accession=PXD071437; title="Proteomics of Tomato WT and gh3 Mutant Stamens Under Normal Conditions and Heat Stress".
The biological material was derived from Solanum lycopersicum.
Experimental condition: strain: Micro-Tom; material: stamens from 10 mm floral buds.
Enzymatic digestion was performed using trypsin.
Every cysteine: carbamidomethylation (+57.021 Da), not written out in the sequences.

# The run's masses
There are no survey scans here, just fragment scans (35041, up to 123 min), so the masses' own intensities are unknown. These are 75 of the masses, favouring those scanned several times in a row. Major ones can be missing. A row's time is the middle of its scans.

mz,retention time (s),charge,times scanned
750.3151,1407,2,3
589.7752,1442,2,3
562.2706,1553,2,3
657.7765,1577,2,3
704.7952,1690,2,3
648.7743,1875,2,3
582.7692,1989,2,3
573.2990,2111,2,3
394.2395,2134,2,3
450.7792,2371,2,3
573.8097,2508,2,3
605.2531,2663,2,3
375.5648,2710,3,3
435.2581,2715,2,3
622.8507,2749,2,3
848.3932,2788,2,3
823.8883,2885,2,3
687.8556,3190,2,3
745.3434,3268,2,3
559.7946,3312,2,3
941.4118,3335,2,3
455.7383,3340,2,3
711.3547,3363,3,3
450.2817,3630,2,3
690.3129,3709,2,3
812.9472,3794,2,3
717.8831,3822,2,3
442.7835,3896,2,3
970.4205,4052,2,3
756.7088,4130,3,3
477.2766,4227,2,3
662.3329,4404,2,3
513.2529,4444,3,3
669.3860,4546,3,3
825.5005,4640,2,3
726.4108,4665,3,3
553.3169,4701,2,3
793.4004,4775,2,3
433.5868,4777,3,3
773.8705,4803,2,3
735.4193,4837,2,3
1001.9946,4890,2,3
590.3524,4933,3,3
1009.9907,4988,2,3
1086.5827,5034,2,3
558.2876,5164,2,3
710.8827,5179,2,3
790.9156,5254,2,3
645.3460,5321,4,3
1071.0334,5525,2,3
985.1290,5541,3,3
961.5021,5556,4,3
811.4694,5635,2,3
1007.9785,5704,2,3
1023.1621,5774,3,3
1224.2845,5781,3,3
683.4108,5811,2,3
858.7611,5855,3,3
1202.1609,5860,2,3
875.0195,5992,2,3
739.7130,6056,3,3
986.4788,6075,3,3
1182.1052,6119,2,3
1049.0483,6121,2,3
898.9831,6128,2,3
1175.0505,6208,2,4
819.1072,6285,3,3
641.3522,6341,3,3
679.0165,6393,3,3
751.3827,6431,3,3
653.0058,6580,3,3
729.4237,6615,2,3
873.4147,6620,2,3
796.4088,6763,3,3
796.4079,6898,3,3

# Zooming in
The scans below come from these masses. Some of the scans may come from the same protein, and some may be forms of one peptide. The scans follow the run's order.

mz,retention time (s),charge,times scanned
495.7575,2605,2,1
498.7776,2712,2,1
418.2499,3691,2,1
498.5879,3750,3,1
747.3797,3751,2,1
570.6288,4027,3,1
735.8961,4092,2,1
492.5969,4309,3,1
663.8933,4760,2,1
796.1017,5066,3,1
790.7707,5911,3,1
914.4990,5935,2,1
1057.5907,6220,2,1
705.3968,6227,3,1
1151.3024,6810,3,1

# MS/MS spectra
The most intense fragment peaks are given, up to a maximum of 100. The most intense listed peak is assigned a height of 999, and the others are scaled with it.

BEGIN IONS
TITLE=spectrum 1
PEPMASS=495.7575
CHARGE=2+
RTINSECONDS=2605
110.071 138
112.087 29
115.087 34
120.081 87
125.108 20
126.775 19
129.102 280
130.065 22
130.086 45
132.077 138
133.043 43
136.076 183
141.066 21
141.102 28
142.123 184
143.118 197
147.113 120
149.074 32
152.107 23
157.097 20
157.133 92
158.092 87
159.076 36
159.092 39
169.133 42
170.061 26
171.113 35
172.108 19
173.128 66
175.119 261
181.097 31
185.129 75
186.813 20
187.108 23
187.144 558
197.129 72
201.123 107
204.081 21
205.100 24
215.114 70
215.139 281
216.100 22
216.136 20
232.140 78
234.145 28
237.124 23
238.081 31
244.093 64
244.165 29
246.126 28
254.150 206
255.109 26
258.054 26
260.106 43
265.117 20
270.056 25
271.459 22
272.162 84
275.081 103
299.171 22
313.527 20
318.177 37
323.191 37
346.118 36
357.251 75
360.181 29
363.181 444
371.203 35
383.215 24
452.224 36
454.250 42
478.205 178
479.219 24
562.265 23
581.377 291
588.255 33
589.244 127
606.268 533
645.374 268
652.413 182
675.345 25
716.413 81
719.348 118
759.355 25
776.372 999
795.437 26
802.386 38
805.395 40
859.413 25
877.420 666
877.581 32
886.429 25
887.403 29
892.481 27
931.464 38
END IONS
Assignment: ITGIQDMGR
P(correct): 0.99
Not ruled out: none found
Peak assignments: 112.09 -> imm R-NH3, 141.07 -> int. TG-H2O, 143.12 -> int. GI-CO, 158.09 -> y1-NH3+, 159.08 -> int. TG, 171.11 -> int. GI, 175.12 -> y1+, 187.14 -> a2+, 197.13 -> b2-H2O+, 215.11 -> y2-NH3+, 215.14 -> b2+, 232.14 -> y2+, 244.09 -> int. QD, 244.17 -> a3+, 254.15 -> b3-H2O+, 272.16 -> b3+, 299.17 -> int. GIQ, 360.18 -> y6++, 363.18 -> y3+, 478.21 -> y4+, 588.26 -> y5-H2O+, 589.24 -> y5-NH3+, 606.27 -> y5+, 719.35 -> y6+, 776.37 -> y7+, 859.41 -> y8-H2O+, 877.42 -> y8+

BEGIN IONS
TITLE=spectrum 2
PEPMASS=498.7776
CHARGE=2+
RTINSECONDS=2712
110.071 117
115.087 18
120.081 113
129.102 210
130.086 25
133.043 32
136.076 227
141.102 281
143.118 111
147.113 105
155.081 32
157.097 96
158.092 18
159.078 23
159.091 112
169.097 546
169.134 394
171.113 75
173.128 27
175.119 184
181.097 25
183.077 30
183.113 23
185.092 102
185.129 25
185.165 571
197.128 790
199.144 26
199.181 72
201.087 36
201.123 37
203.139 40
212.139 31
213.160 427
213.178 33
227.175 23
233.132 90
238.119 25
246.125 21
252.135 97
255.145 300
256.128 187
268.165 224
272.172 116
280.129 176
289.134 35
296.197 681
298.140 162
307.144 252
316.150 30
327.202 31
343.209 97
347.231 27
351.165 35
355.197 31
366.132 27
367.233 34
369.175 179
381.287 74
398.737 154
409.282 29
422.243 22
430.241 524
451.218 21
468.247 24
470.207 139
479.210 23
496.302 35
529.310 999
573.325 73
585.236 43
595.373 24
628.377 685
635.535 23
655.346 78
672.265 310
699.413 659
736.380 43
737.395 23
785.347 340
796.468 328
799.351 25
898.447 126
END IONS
Assignment: [Acetyl]-ASPAVVSAPR
P(correct): 0.99
Not ruled out: none found
Peak assignments: 158.09 -> y1-NH3+, 175.12 -> y1+, 183.08 -> b2-H2O+, 201.09 -> b2+, 238.12 -> int. SPA-H2O, 255.15 -> y2-NH3+, 256.13 -> int. SPA, 268.17 -> int. PAV, 272.17 -> y2+, 280.13 -> b3-H2O+, 298.14 -> b3+, 343.21 -> y3+, 351.17 -> b4-H2O+, 355.20 -> int. SPAV, 367.23 -> int. PAVV, 369.18 -> b4+, 398.74 -> y8++, 430.24 -> y4+, 468.25 -> b5+, 529.31 -> y5+, 628.38 -> y6+, 699.41 -> y7+, 796.47 -> y8+

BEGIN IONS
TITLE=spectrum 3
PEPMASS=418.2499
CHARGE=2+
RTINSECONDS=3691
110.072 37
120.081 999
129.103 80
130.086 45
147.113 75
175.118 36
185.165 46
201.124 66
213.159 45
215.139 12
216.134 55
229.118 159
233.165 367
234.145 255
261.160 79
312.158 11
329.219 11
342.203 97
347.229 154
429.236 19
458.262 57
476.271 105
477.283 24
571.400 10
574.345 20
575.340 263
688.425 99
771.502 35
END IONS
Assignment: FLVELSK
P(correct): 0.99
Not ruled out: none found
Peak assignments: 120.08 -> imm F, 129.10 -> y1-H2O+, 130.09 -> y1-NH3+, 147.11 -> y1+, 185.17 -> int. LV-CO, 201.12 -> int. LS, 213.16 -> int. LV, 216.13 -> y2-H2O+, 229.12 -> int. VE, 233.17 -> a2+, 234.15 -> y2+, 261.16 -> b2+, 329.22 -> y3-H2O+, 342.20 -> int. LVE, 347.23 -> y3+, 429.24 -> int. VELS, 458.26 -> y4-H2O+, 476.27 -> y4+, 575.34 -> y5+, 688.43 -> y6+

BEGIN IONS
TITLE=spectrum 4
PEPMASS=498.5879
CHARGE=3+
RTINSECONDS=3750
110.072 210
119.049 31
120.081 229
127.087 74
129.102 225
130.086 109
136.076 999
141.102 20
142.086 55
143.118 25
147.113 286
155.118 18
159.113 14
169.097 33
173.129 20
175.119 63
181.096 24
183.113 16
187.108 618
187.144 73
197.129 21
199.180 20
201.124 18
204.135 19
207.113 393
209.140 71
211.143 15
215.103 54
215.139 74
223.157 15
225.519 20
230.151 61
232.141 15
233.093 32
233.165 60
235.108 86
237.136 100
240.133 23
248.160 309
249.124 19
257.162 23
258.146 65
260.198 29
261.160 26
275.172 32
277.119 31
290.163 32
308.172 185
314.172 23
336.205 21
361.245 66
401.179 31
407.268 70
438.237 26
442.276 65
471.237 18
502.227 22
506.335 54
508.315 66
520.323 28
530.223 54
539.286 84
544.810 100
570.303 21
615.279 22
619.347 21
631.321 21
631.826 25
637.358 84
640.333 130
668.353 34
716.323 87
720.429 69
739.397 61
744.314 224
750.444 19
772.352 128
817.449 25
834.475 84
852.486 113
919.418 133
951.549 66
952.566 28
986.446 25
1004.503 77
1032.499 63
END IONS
Assignment: DVERDEIEFITK
P(correct): 0.99
Not ruled out: none found
Peak assignments: 120.08 -> imm F, 129.10 -> y1-H2O+, 130.09 -> y1-NH3+, 147.11 -> y1+, 187.11 -> a2+, 215.10 -> b2+, 230.15 -> y2-H2O+, 248.16 -> y2+, 361.25 -> y3+, 401.18 -> int. ERD, 508.32 -> y4+, 530.22 -> int. ERDE, 615.28 -> b5+, 619.35 -> y5-H2O+, 631.32 -> y10-H2O++, 631.83 -> y10-NH3++, 637.36 -> y5+, 640.33 -> y10++, 716.32 -> a6+, 744.31 -> b6+, 750.44 -> y6+, 986.45 -> b8+

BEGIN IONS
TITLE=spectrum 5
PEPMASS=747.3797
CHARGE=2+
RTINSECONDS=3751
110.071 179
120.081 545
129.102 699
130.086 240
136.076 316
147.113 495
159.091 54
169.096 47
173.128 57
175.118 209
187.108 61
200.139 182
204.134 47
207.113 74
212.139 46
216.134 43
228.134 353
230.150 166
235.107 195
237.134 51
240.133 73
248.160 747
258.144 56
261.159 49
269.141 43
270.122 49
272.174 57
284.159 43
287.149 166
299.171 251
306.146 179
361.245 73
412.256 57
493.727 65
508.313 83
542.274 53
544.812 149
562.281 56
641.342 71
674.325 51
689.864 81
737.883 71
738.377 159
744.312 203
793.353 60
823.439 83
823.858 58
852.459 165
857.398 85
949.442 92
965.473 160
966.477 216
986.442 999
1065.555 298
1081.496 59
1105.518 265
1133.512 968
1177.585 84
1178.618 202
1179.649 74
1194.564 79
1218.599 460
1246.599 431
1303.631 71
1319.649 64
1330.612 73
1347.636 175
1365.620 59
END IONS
The same neutral mass as scan 4, in a different charge state and at about the same time. Shared peaks include scan 4's b6+, b8+, y1+, y2+, y3+ and y4+.
Assignment: DVERDEIEFITK
P(correct): 0.99
Not ruled out: none found
Peak assignments: 120.08 -> imm F, 129.10 -> y1-H2O+, 130.09 -> y1-NH3+, 147.11 -> y1+, 187.11 -> a2+, 230.15 -> y2-H2O+, 248.16 -> y2+, 261.16 -> int. FI, 361.25 -> y3+, 493.73 -> b8++, 508.31 -> y4+, 674.33 -> b11++, 689.86 -> y11++, 738.38 -> precursor-H2O++, 744.31 -> b6+, 857.40 -> b7+, 986.44 -> b8+, 1105.52 -> a9+, 1133.51 -> b9+, 1218.60 -> a10+, 1246.60 -> b10+, 1319.65 -> a11+, 1330.61 -> b11-NH3+, 1347.64 -> b11+

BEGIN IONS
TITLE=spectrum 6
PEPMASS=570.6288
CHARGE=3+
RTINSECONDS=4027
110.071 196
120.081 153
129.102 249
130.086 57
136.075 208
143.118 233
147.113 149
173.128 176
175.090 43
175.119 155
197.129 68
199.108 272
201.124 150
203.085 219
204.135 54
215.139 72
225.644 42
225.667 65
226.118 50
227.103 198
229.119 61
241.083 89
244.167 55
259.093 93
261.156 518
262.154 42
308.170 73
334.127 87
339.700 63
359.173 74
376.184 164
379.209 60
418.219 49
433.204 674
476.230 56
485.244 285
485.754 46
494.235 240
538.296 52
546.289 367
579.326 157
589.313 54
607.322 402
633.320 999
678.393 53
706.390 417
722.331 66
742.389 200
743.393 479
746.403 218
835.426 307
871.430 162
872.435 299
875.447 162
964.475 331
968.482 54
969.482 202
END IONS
Assignment: LGHADLVEEISLGDGGK
P(correct): 0.99
Not ruled out: none found
Peak assignments: 110.07 -> imm H, 129.10 -> y1-H2O+, 130.09 -> y1-NH3+, 143.12 -> a2+, 147.11 -> y1+, 173.13 -> int. IS-CO, 201.12 -> int. IS, 204.14 -> y2+, 229.12 -> int. DL, 241.08 -> int. EE-H2O, 259.09 -> int. EE, 261.16 -> y3+, 308.17 -> b3+, 376.18 -> y4+, 379.21 -> b4+, 418.22 -> b8++, 433.20 -> y5+, 476.23 -> b5-H2O+, 494.24 -> b5+, 546.29 -> y6+, 579.33 -> a6+, 589.31 -> b6-H2O+, 607.32 -> b6+, 633.32 -> y7+, 678.39 -> a7+, 706.39 -> b7+, 746.40 -> y8+, 835.43 -> b8+, 875.45 -> y9+, 964.48 -> b9+

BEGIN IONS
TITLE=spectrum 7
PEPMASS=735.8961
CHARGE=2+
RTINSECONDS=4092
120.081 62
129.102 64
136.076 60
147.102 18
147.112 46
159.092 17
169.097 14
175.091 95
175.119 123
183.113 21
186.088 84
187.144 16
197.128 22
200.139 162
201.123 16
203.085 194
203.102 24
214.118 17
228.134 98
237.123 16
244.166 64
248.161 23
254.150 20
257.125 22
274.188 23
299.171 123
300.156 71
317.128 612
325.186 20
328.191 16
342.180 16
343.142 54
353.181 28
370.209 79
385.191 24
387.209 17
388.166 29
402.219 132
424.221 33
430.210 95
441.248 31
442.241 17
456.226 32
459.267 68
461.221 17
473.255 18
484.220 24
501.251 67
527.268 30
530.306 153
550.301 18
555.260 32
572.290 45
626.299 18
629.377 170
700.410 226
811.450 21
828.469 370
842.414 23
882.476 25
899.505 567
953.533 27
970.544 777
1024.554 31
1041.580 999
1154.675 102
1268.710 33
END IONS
Assignment: MANIAAAQAVANAVR
P(correct): 0.99
Not ruled out: none found
Peak assignments: 175.09 -> a2+, 175.12 -> y1+, 186.09 -> int. AN, 200.14 -> int. NI-CO, 203.09 -> b2+, 214.12 -> int. AAA, 228.13 -> int. NI, 257.13 -> int. ANA, 274.19 -> y2+, 299.17 -> int. ANI, 317.13 -> b3+, 342.18 -> int. AAAQ, 370.21 -> int. ANIA, 402.22 -> a4+, 430.21 -> b4+, 442.24 -> y4-NH3+, 459.27 -> y4+, 473.26 -> a5+, 484.22 -> b5-NH3+, 501.25 -> b5+, 530.31 -> y5+, 555.26 -> b6-NH3+, 572.29 -> b6+, 626.30 -> b7-NH3+, 629.38 -> y6+, 700.41 -> y7+, 811.45 -> y8-NH3+, 828.47 -> y8+, 842.41 -> b9+, 882.48 -> y9-NH3+, 899.51 -> y9+, 970.54 -> y10+, 1024.55 -> y11-NH3+, 1041.58 -> y11+, 1154.68 -> y12+, 1268.71 -> y13+

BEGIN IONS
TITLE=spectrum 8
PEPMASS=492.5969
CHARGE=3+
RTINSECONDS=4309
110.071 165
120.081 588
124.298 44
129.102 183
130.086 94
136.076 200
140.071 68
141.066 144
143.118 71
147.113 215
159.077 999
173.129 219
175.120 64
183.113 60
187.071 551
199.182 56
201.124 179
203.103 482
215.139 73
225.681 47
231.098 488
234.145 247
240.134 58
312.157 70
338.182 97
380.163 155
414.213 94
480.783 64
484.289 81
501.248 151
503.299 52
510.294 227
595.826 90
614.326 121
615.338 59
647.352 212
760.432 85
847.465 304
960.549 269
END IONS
Assignment: DAVTELSLHYLSK
P(correct): 0.99
Not ruled out: none found
Peak assignments: 110.07 -> imm H, 129.10 -> y1-H2O+, 130.09 -> y1-NH3+, 136.08 -> imm Y, 147.11 -> y1+, 159.08 -> a2+, 173.13 -> int. VT-CO, 183.11 -> int. VT-H2O, 187.07 -> b2+, 201.12 -> int. VT, 203.10 -> int. TE-CO, 231.10 -> int. TE, 234.15 -> y2+, 338.18 -> int. SLH, 414.21 -> int. LHY, 480.78 -> y8++, 501.25 -> int. SLHY, 510.29 -> y4+, 595.83 -> y10++, 647.35 -> y5+, 760.43 -> y6+, 847.47 -> y7+, 960.55 -> y8+

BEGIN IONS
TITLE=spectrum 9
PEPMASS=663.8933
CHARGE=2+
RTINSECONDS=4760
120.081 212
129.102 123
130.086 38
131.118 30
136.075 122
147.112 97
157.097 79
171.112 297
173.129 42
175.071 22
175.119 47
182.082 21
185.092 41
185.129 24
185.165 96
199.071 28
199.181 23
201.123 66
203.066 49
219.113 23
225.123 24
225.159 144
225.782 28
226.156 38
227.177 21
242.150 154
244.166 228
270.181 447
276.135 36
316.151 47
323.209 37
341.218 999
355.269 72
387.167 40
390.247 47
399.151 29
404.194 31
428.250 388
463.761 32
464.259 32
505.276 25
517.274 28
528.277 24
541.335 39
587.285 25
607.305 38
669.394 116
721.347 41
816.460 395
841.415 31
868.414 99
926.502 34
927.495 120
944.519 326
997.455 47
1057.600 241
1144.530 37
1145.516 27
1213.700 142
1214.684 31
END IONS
Assignment: IGVIQFQISPPK
P(correct): 0.99
Not ruled out: none found
Peak assignments: 120.08 -> imm F, 129.10 -> y1-H2O+, 130.09 -> y1-NH3+, 147.11 -> y1+, 157.10 -> int. GV, 171.11 -> b2+, 173.13 -> int. IS-CO, 185.09 -> int. SP, 201.12 -> int. IS, 226.16 -> y2-H2O+, 242.15 -> int. IQ, 244.17 -> y2+, 270.18 -> b3+, 276.14 -> int. QF, 323.21 -> y3-H2O+, 341.22 -> y3+, 404.19 -> int. QFQ, 428.25 -> y4+, 463.76 -> y8-H2O++, 464.26 -> y8-H2O++ iso1, 517.27 -> int. IQFQ, 541.34 -> y5+, 669.39 -> y6+, 816.46 -> y7+, 926.50 -> y8-H2O+, 927.50 -> y8-NH3+, 944.52 -> y8+, 1057.60 -> y9+, 1213.70 -> y11+
Probably mixed in: SDLLEDTAFEFTDDSRK, 3+, precursor 663.64. Ions: 203.07 -> b2+, 316.15 -> b3+, 390.25 -> y3+, 505.28 -> y4+, 721.35 -> y6+, 868.41 -> y7+, 997.46 -> y8+, 1144.53 -> y9+

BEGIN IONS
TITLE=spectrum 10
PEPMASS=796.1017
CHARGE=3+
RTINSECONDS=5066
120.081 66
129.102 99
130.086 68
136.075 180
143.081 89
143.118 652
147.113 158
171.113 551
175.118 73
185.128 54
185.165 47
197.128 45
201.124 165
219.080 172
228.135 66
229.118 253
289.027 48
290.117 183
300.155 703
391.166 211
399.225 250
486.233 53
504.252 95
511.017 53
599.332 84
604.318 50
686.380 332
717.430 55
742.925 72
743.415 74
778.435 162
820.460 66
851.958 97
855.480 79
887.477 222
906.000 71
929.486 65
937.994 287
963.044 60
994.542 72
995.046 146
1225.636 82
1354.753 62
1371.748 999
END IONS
Assignment: AVEVLTAM[Oxidation]ALPVELTDRDSLVK
P(correct): 0.99
Not ruled out: none found
Peak assignments: 129.10 -> y1-H2O+, 130.09 -> y1-NH3+, 143.12 -> a2+, 147.11 -> y1+, 171.11 -> b2+, 185.13 -> int. AL, 197.13 -> int. PV, 201.12 -> int. SL, 219.08 -> int. AM[Oxidation], 229.12 -> int. VE, 290.12 -> int. AM[Oxidation]A, 300.16 -> b3+, 391.17 -> int. TAM[Oxidation]A, 399.23 -> b4+, 686.38 -> y12++, 717.43 -> y6+, 742.93 -> y13++, 778.44 -> y14++, 851.96 -> y15++, 855.48 -> y16-CH4SO++, 887.48 -> y16++, 906.00 -> y17-CH4SO++, 929.49 -> y17-NH3++, 937.99 -> y17++, 994.54 -> y18++, 995.05 -> y18++ iso1, 1371.75 -> y12+

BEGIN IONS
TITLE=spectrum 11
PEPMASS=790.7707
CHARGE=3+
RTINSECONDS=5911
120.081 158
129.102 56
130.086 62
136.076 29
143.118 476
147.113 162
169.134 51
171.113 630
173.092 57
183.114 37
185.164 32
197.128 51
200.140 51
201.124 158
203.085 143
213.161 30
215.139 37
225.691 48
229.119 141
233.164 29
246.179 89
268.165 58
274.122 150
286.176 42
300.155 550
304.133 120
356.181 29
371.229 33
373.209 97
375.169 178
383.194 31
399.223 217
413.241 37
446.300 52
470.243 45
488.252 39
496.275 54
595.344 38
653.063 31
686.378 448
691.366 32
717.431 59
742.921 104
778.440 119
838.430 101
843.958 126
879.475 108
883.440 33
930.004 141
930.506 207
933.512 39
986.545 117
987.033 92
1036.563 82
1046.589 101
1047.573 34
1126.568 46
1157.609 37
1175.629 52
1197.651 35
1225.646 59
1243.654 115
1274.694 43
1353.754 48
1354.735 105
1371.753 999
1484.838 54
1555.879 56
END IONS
Compared with scan 10, this peptide measures about 15.99 Da lighter. Shared peaks include that scan's b3+, b4+, y1+, y6+, y12+, y12++, y13++ and y14++. Moved by the same mass, divided by the ion's charge: scan 10's y15++ to 843.96, y16++ to 879.48, y17++ to 930.00, y18++ to 986.55.
Assignment: AVEVLTAMALPVELTDRDSLVK
P(correct): 0.99
Not ruled out: none found
Peak assignments: 129.10 -> y1-H2O+, 130.09 -> y1-NH3+, 143.12 -> a2+, 147.11 -> y1+, 169.13 -> int. PV-CO, 171.11 -> b2+, 173.09 -> int. TA, 183.11 -> int. SL-H2O, 185.16 -> int. VL-CO, 197.13 -> int. PV, 201.12 -> int. SL, 203.09 -> int. AM, 213.16 -> int. VL, 215.14 -> y4-NH3++, 229.12 -> int. VE, 246.18 -> y2+, 268.17 -> int. LTA-H2O, 274.12 -> int. AMA, 286.18 -> int. LTA, 300.16 -> b3+, 304.13 -> int. TAM, 371.23 -> a4+, 375.17 -> int. TAMA, 399.22 -> b4+, 446.30 -> y4+, 595.34 -> b6-H2O+, 686.38 -> y12++, 717.43 -> y6+, 742.92 -> y13++, 778.44 -> y14++, 843.96 -> y15++, 879.48 -> y16++, 930.00 -> y17++, 930.51 -> y17++ iso1, 933.51 -> y8+, 986.55 -> y18++, 1046.59 -> y9+, 1157.61 -> y10-H2O+, 1175.63 -> y10+, 1274.69 -> y11+, 1353.75 -> y12-H2O+, 1354.74 -> y12-NH3+, 1371.75 -> y12+, 1484.84 -> y13+, 1555.88 -> y14+

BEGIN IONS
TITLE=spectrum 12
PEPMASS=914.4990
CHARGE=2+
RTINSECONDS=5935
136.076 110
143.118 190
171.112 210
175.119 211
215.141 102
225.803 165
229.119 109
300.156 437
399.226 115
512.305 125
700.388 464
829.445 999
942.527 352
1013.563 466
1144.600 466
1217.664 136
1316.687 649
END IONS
Compared with scan 11, this peptide measures about 542.31 Da lighter. Shared peaks include scan 11's b2+, b3+ and b4+. Moved by the same mass: that scan's y6+ to 175.12 (y1+ here), y12+ to 829.45 (y7+ here), y13+ to 942.53 (y8+ here), y14+ to 1013.56 (y9+ here).
Assignment: AVEVLTAMALPVELTDR
P(correct): 0.99
Not ruled out: none found
Peak assignments: 143.12 -> a2+, 171.11 -> b2+, 175.12 -> y1+, 215.14 -> int. LT, 229.12 -> int. VE, 300.16 -> b3+, 399.23 -> b4+, 512.31 -> b5+, 829.45 -> y7+, 942.53 -> y8+, 1013.56 -> y9+, 1144.60 -> y10+, 1316.69 -> y12+

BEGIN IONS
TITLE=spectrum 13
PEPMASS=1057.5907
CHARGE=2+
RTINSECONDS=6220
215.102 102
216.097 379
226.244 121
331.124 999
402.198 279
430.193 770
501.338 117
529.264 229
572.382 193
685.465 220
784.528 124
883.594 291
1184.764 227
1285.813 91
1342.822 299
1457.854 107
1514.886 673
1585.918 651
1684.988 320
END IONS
Assignment: SQDVVAGDGTTTVVVIAGALLK
P(correct): 0.99
Not ruled out: none found
Peak assignments: 215.10 -> int. DV, 216.10 -> b2+, 331.12 -> b3+, 402.20 -> a4+, 430.19 -> b4+, 501.34 -> y5+, 529.26 -> b5+, 572.38 -> y6+, 685.47 -> y7+, 784.53 -> y8+, 883.59 -> y9+, 1184.76 -> y12+, 1285.81 -> y13+, 1342.82 -> y14+, 1457.85 -> y15+, 1514.89 -> y16+, 1585.92 -> y17+, 1684.99 -> y18+

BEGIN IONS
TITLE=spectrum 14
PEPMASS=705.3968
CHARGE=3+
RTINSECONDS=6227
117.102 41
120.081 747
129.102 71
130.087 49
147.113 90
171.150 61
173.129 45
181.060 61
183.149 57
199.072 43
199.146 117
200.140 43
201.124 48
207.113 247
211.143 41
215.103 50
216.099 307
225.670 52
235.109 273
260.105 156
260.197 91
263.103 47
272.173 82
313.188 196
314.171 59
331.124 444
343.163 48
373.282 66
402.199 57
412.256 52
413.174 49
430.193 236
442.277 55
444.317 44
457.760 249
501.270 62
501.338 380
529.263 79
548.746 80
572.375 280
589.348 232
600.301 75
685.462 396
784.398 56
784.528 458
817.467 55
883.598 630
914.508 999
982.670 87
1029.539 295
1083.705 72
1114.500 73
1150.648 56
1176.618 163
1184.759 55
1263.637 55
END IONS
The same neutral mass as scan 13, at another charge and at about the same time. The peaks in common include scan 13's b4+, b5+, y5+, y6+, y7+, y8+, y9+ and y12+.
Assignment: SQDVVAGDGTTTVVVIAGALLK
P(correct): 0.99
Not ruled out: none found
Peak assignments: 129.10 -> y1-H2O+, 130.09 -> y1-NH3+, 147.11 -> y1+, 171.15 -> int. VV-CO, 173.13 -> int. TV-CO, 199.07 -> b2-NH3+, 199.15 -> int. VV, 201.12 -> int. TV, 215.10 -> int. DV, 216.10 -> b2+, 260.20 -> y2+, 313.19 -> int. IAGA, 314.17 -> int. DVV, 331.12 -> b3+, 343.16 -> int. QDV, 373.28 -> y3+, 402.20 -> a4+, 413.17 -> b4-NH3+, 430.19 -> b4+, 444.32 -> y4+, 501.27 -> a5+, 501.34 -> y5+, 529.26 -> b5+, 572.38 -> y6+, 600.30 -> b6+, 685.46 -> y7+, 784.53 -> y8+, 883.60 -> y9+, 982.67 -> y10+, 1083.71 -> y11+, 1114.50 -> b12-H2O+, 1184.76 -> y12+
Probably mixed in: FSFDPLDFGIPR, 2+, precursor 705.86. Ions: 235.11 -> b2+, 272.17 -> y2+, 442.28 -> y4+, 589.35 -> y5+, 914.51 -> y8+, 1029.54 -> y9+, 1263.64 -> y11+

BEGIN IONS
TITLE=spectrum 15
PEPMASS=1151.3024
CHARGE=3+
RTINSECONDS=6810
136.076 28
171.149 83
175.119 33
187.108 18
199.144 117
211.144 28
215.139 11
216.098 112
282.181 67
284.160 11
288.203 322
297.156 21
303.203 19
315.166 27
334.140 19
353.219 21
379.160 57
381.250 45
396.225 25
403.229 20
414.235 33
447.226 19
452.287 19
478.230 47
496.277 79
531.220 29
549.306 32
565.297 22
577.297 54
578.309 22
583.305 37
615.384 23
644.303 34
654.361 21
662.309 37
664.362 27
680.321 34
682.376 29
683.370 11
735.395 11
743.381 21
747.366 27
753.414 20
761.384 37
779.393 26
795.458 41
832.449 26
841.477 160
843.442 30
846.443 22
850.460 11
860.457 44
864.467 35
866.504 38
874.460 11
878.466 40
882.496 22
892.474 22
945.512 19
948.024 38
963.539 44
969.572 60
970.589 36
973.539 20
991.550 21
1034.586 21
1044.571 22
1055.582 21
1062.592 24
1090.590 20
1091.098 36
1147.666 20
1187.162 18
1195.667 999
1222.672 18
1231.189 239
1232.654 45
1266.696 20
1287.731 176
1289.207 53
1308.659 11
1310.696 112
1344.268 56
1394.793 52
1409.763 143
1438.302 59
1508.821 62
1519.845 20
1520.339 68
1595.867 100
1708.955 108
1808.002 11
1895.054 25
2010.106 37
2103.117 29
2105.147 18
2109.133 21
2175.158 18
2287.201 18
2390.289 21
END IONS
Assignment: VVSQYSTLLAPLAVDSVLSVVDPEKPEIVDLR
P(correct): 0.99
Not ruled out: none found
Peak assignments: 136.08 -> imm Y, 171.15 -> a2+, 175.12 -> y1+, 187.11 -> int. VS, 199.14 -> b2+, 211.14 -> int. PL, 215.14 -> int. TL, 216.10 -> int. SQ, 282.18 -> int. LAP, 288.20 -> y2+, 297.16 -> int. VSQ-H2O, 315.17 -> int. VSQ, 353.22 -> int. APLA, 379.16 -> int. SQY, 381.25 -> int. PLAV, 396.23 -> b4-H2O+, 403.23 -> y3+, 414.24 -> b4+, 478.23 -> int. VSQY, 496.28 -> int. PLAVD, 549.31 -> a5+, 577.30 -> b5+, 583.31 -> int. PLAVDS, 615.38 -> y5+, 747.37 -> b7-H2O+, 841.48 -> y7+, 860.46 -> b8-H2O+, 878.47 -> b8+, 948.02 -> y17++, 969.57 -> y8+, 973.54 -> b9-H2O+, 991.55 -> b9+, 1034.59 -> a10+, 1044.57 -> b10-H2O+, 1062.59 -> b10+, 1090.59 -> y20++, 1091.10 -> y20++ iso1, 1187.16 -> y22-NH3++, 1195.67 -> y10+, 1222.67 -> y23-NH3++, 1231.19 -> y23++, 1287.73 -> y24++, 1310.70 -> y11+, 1344.27 -> y25++, 1394.79 -> y26++, 1409.76 -> y12+, 1438.30 -> y27++, 1508.82 -> y13+, 1519.85 -> y28++, 1520.34 -> y28++ iso1, 1595.87 -> y14+, 1708.96 -> y15+, 1808.00 -> y16+, 1895.05 -> y17+, 2010.11 -> y18+, 2109.13 -> y19+, 2390.29 -> y22+

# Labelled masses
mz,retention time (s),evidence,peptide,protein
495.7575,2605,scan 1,ITGIQDMGR,T-complex protein 1 subunit delta (A0A3Q7FU69)
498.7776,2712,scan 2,[Acetyl]-ASPAVVSAPR,T-complex protein 1 subunit delta (A0A3Q7FU69)
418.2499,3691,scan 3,FLVELSK,T-complex protein 1 subunit delta (A0A3Q7FU69)
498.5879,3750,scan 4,DVERDEIEFITK,T-complex protein 1 subunit delta (A0A3Q7FU69)
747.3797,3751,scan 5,DVERDEIEFITK,T-complex protein 1 subunit delta (A0A3Q7FU69)
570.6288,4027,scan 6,LGHADLVEEISLGDGGK,T-complex protein 1 subunit delta (A0A3Q7FU69)
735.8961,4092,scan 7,MANIAAAQAVANAVR,T-complex protein 1 subunit delta (A0A3Q7FU69)
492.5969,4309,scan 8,DAVTELSLHYLSK,T-complex protein 1 subunit delta (A0A3Q7FU69)
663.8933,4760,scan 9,IGVIQFQISPPK,T-complex protein 1 subunit delta (A0A3Q7FU69)
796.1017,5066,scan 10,AVEVLTAM[Oxidation]ALPVELTDRDSLVK,T-complex protein 1 subunit delta (A0A3Q7FU69)
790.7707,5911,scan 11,AVEVLTAMALPVELTDRDSLVK,T-complex protein 1 subunit delta (A0A3Q7FU69)
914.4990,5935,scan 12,AVEVLTAMALPVELTDR,T-complex protein 1 subunit delta (A0A3Q7FU69)
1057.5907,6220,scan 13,SQDVVAGDGTTTVVVIAGALLK,T-complex protein 1 subunit delta (A0A3Q7FU69)
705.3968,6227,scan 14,SQDVVAGDGTTTVVVIAGALLK,T-complex protein 1 subunit delta (A0A3Q7FU69)
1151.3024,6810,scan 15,VVSQYSTLLAPLAVDSVLSVVDPEKPEIVDLR,T-complex protein 1 subunit delta (A0A3Q7FU69)

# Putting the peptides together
- Scans 1, 2, 3, 4, 5, 6, 7, 8, 9, 10, 11, 12, 13, 14 and 15: 12 peptides of T-complex protein 1 subunit delta (LOC101246121, A0A3Q7FU69). These scans cover residues 2-11, 33-47, 88-116, 142-163, 173-204, 246-257, 307-319, 327-338, 356-372 and 376-384 of its 539 residues.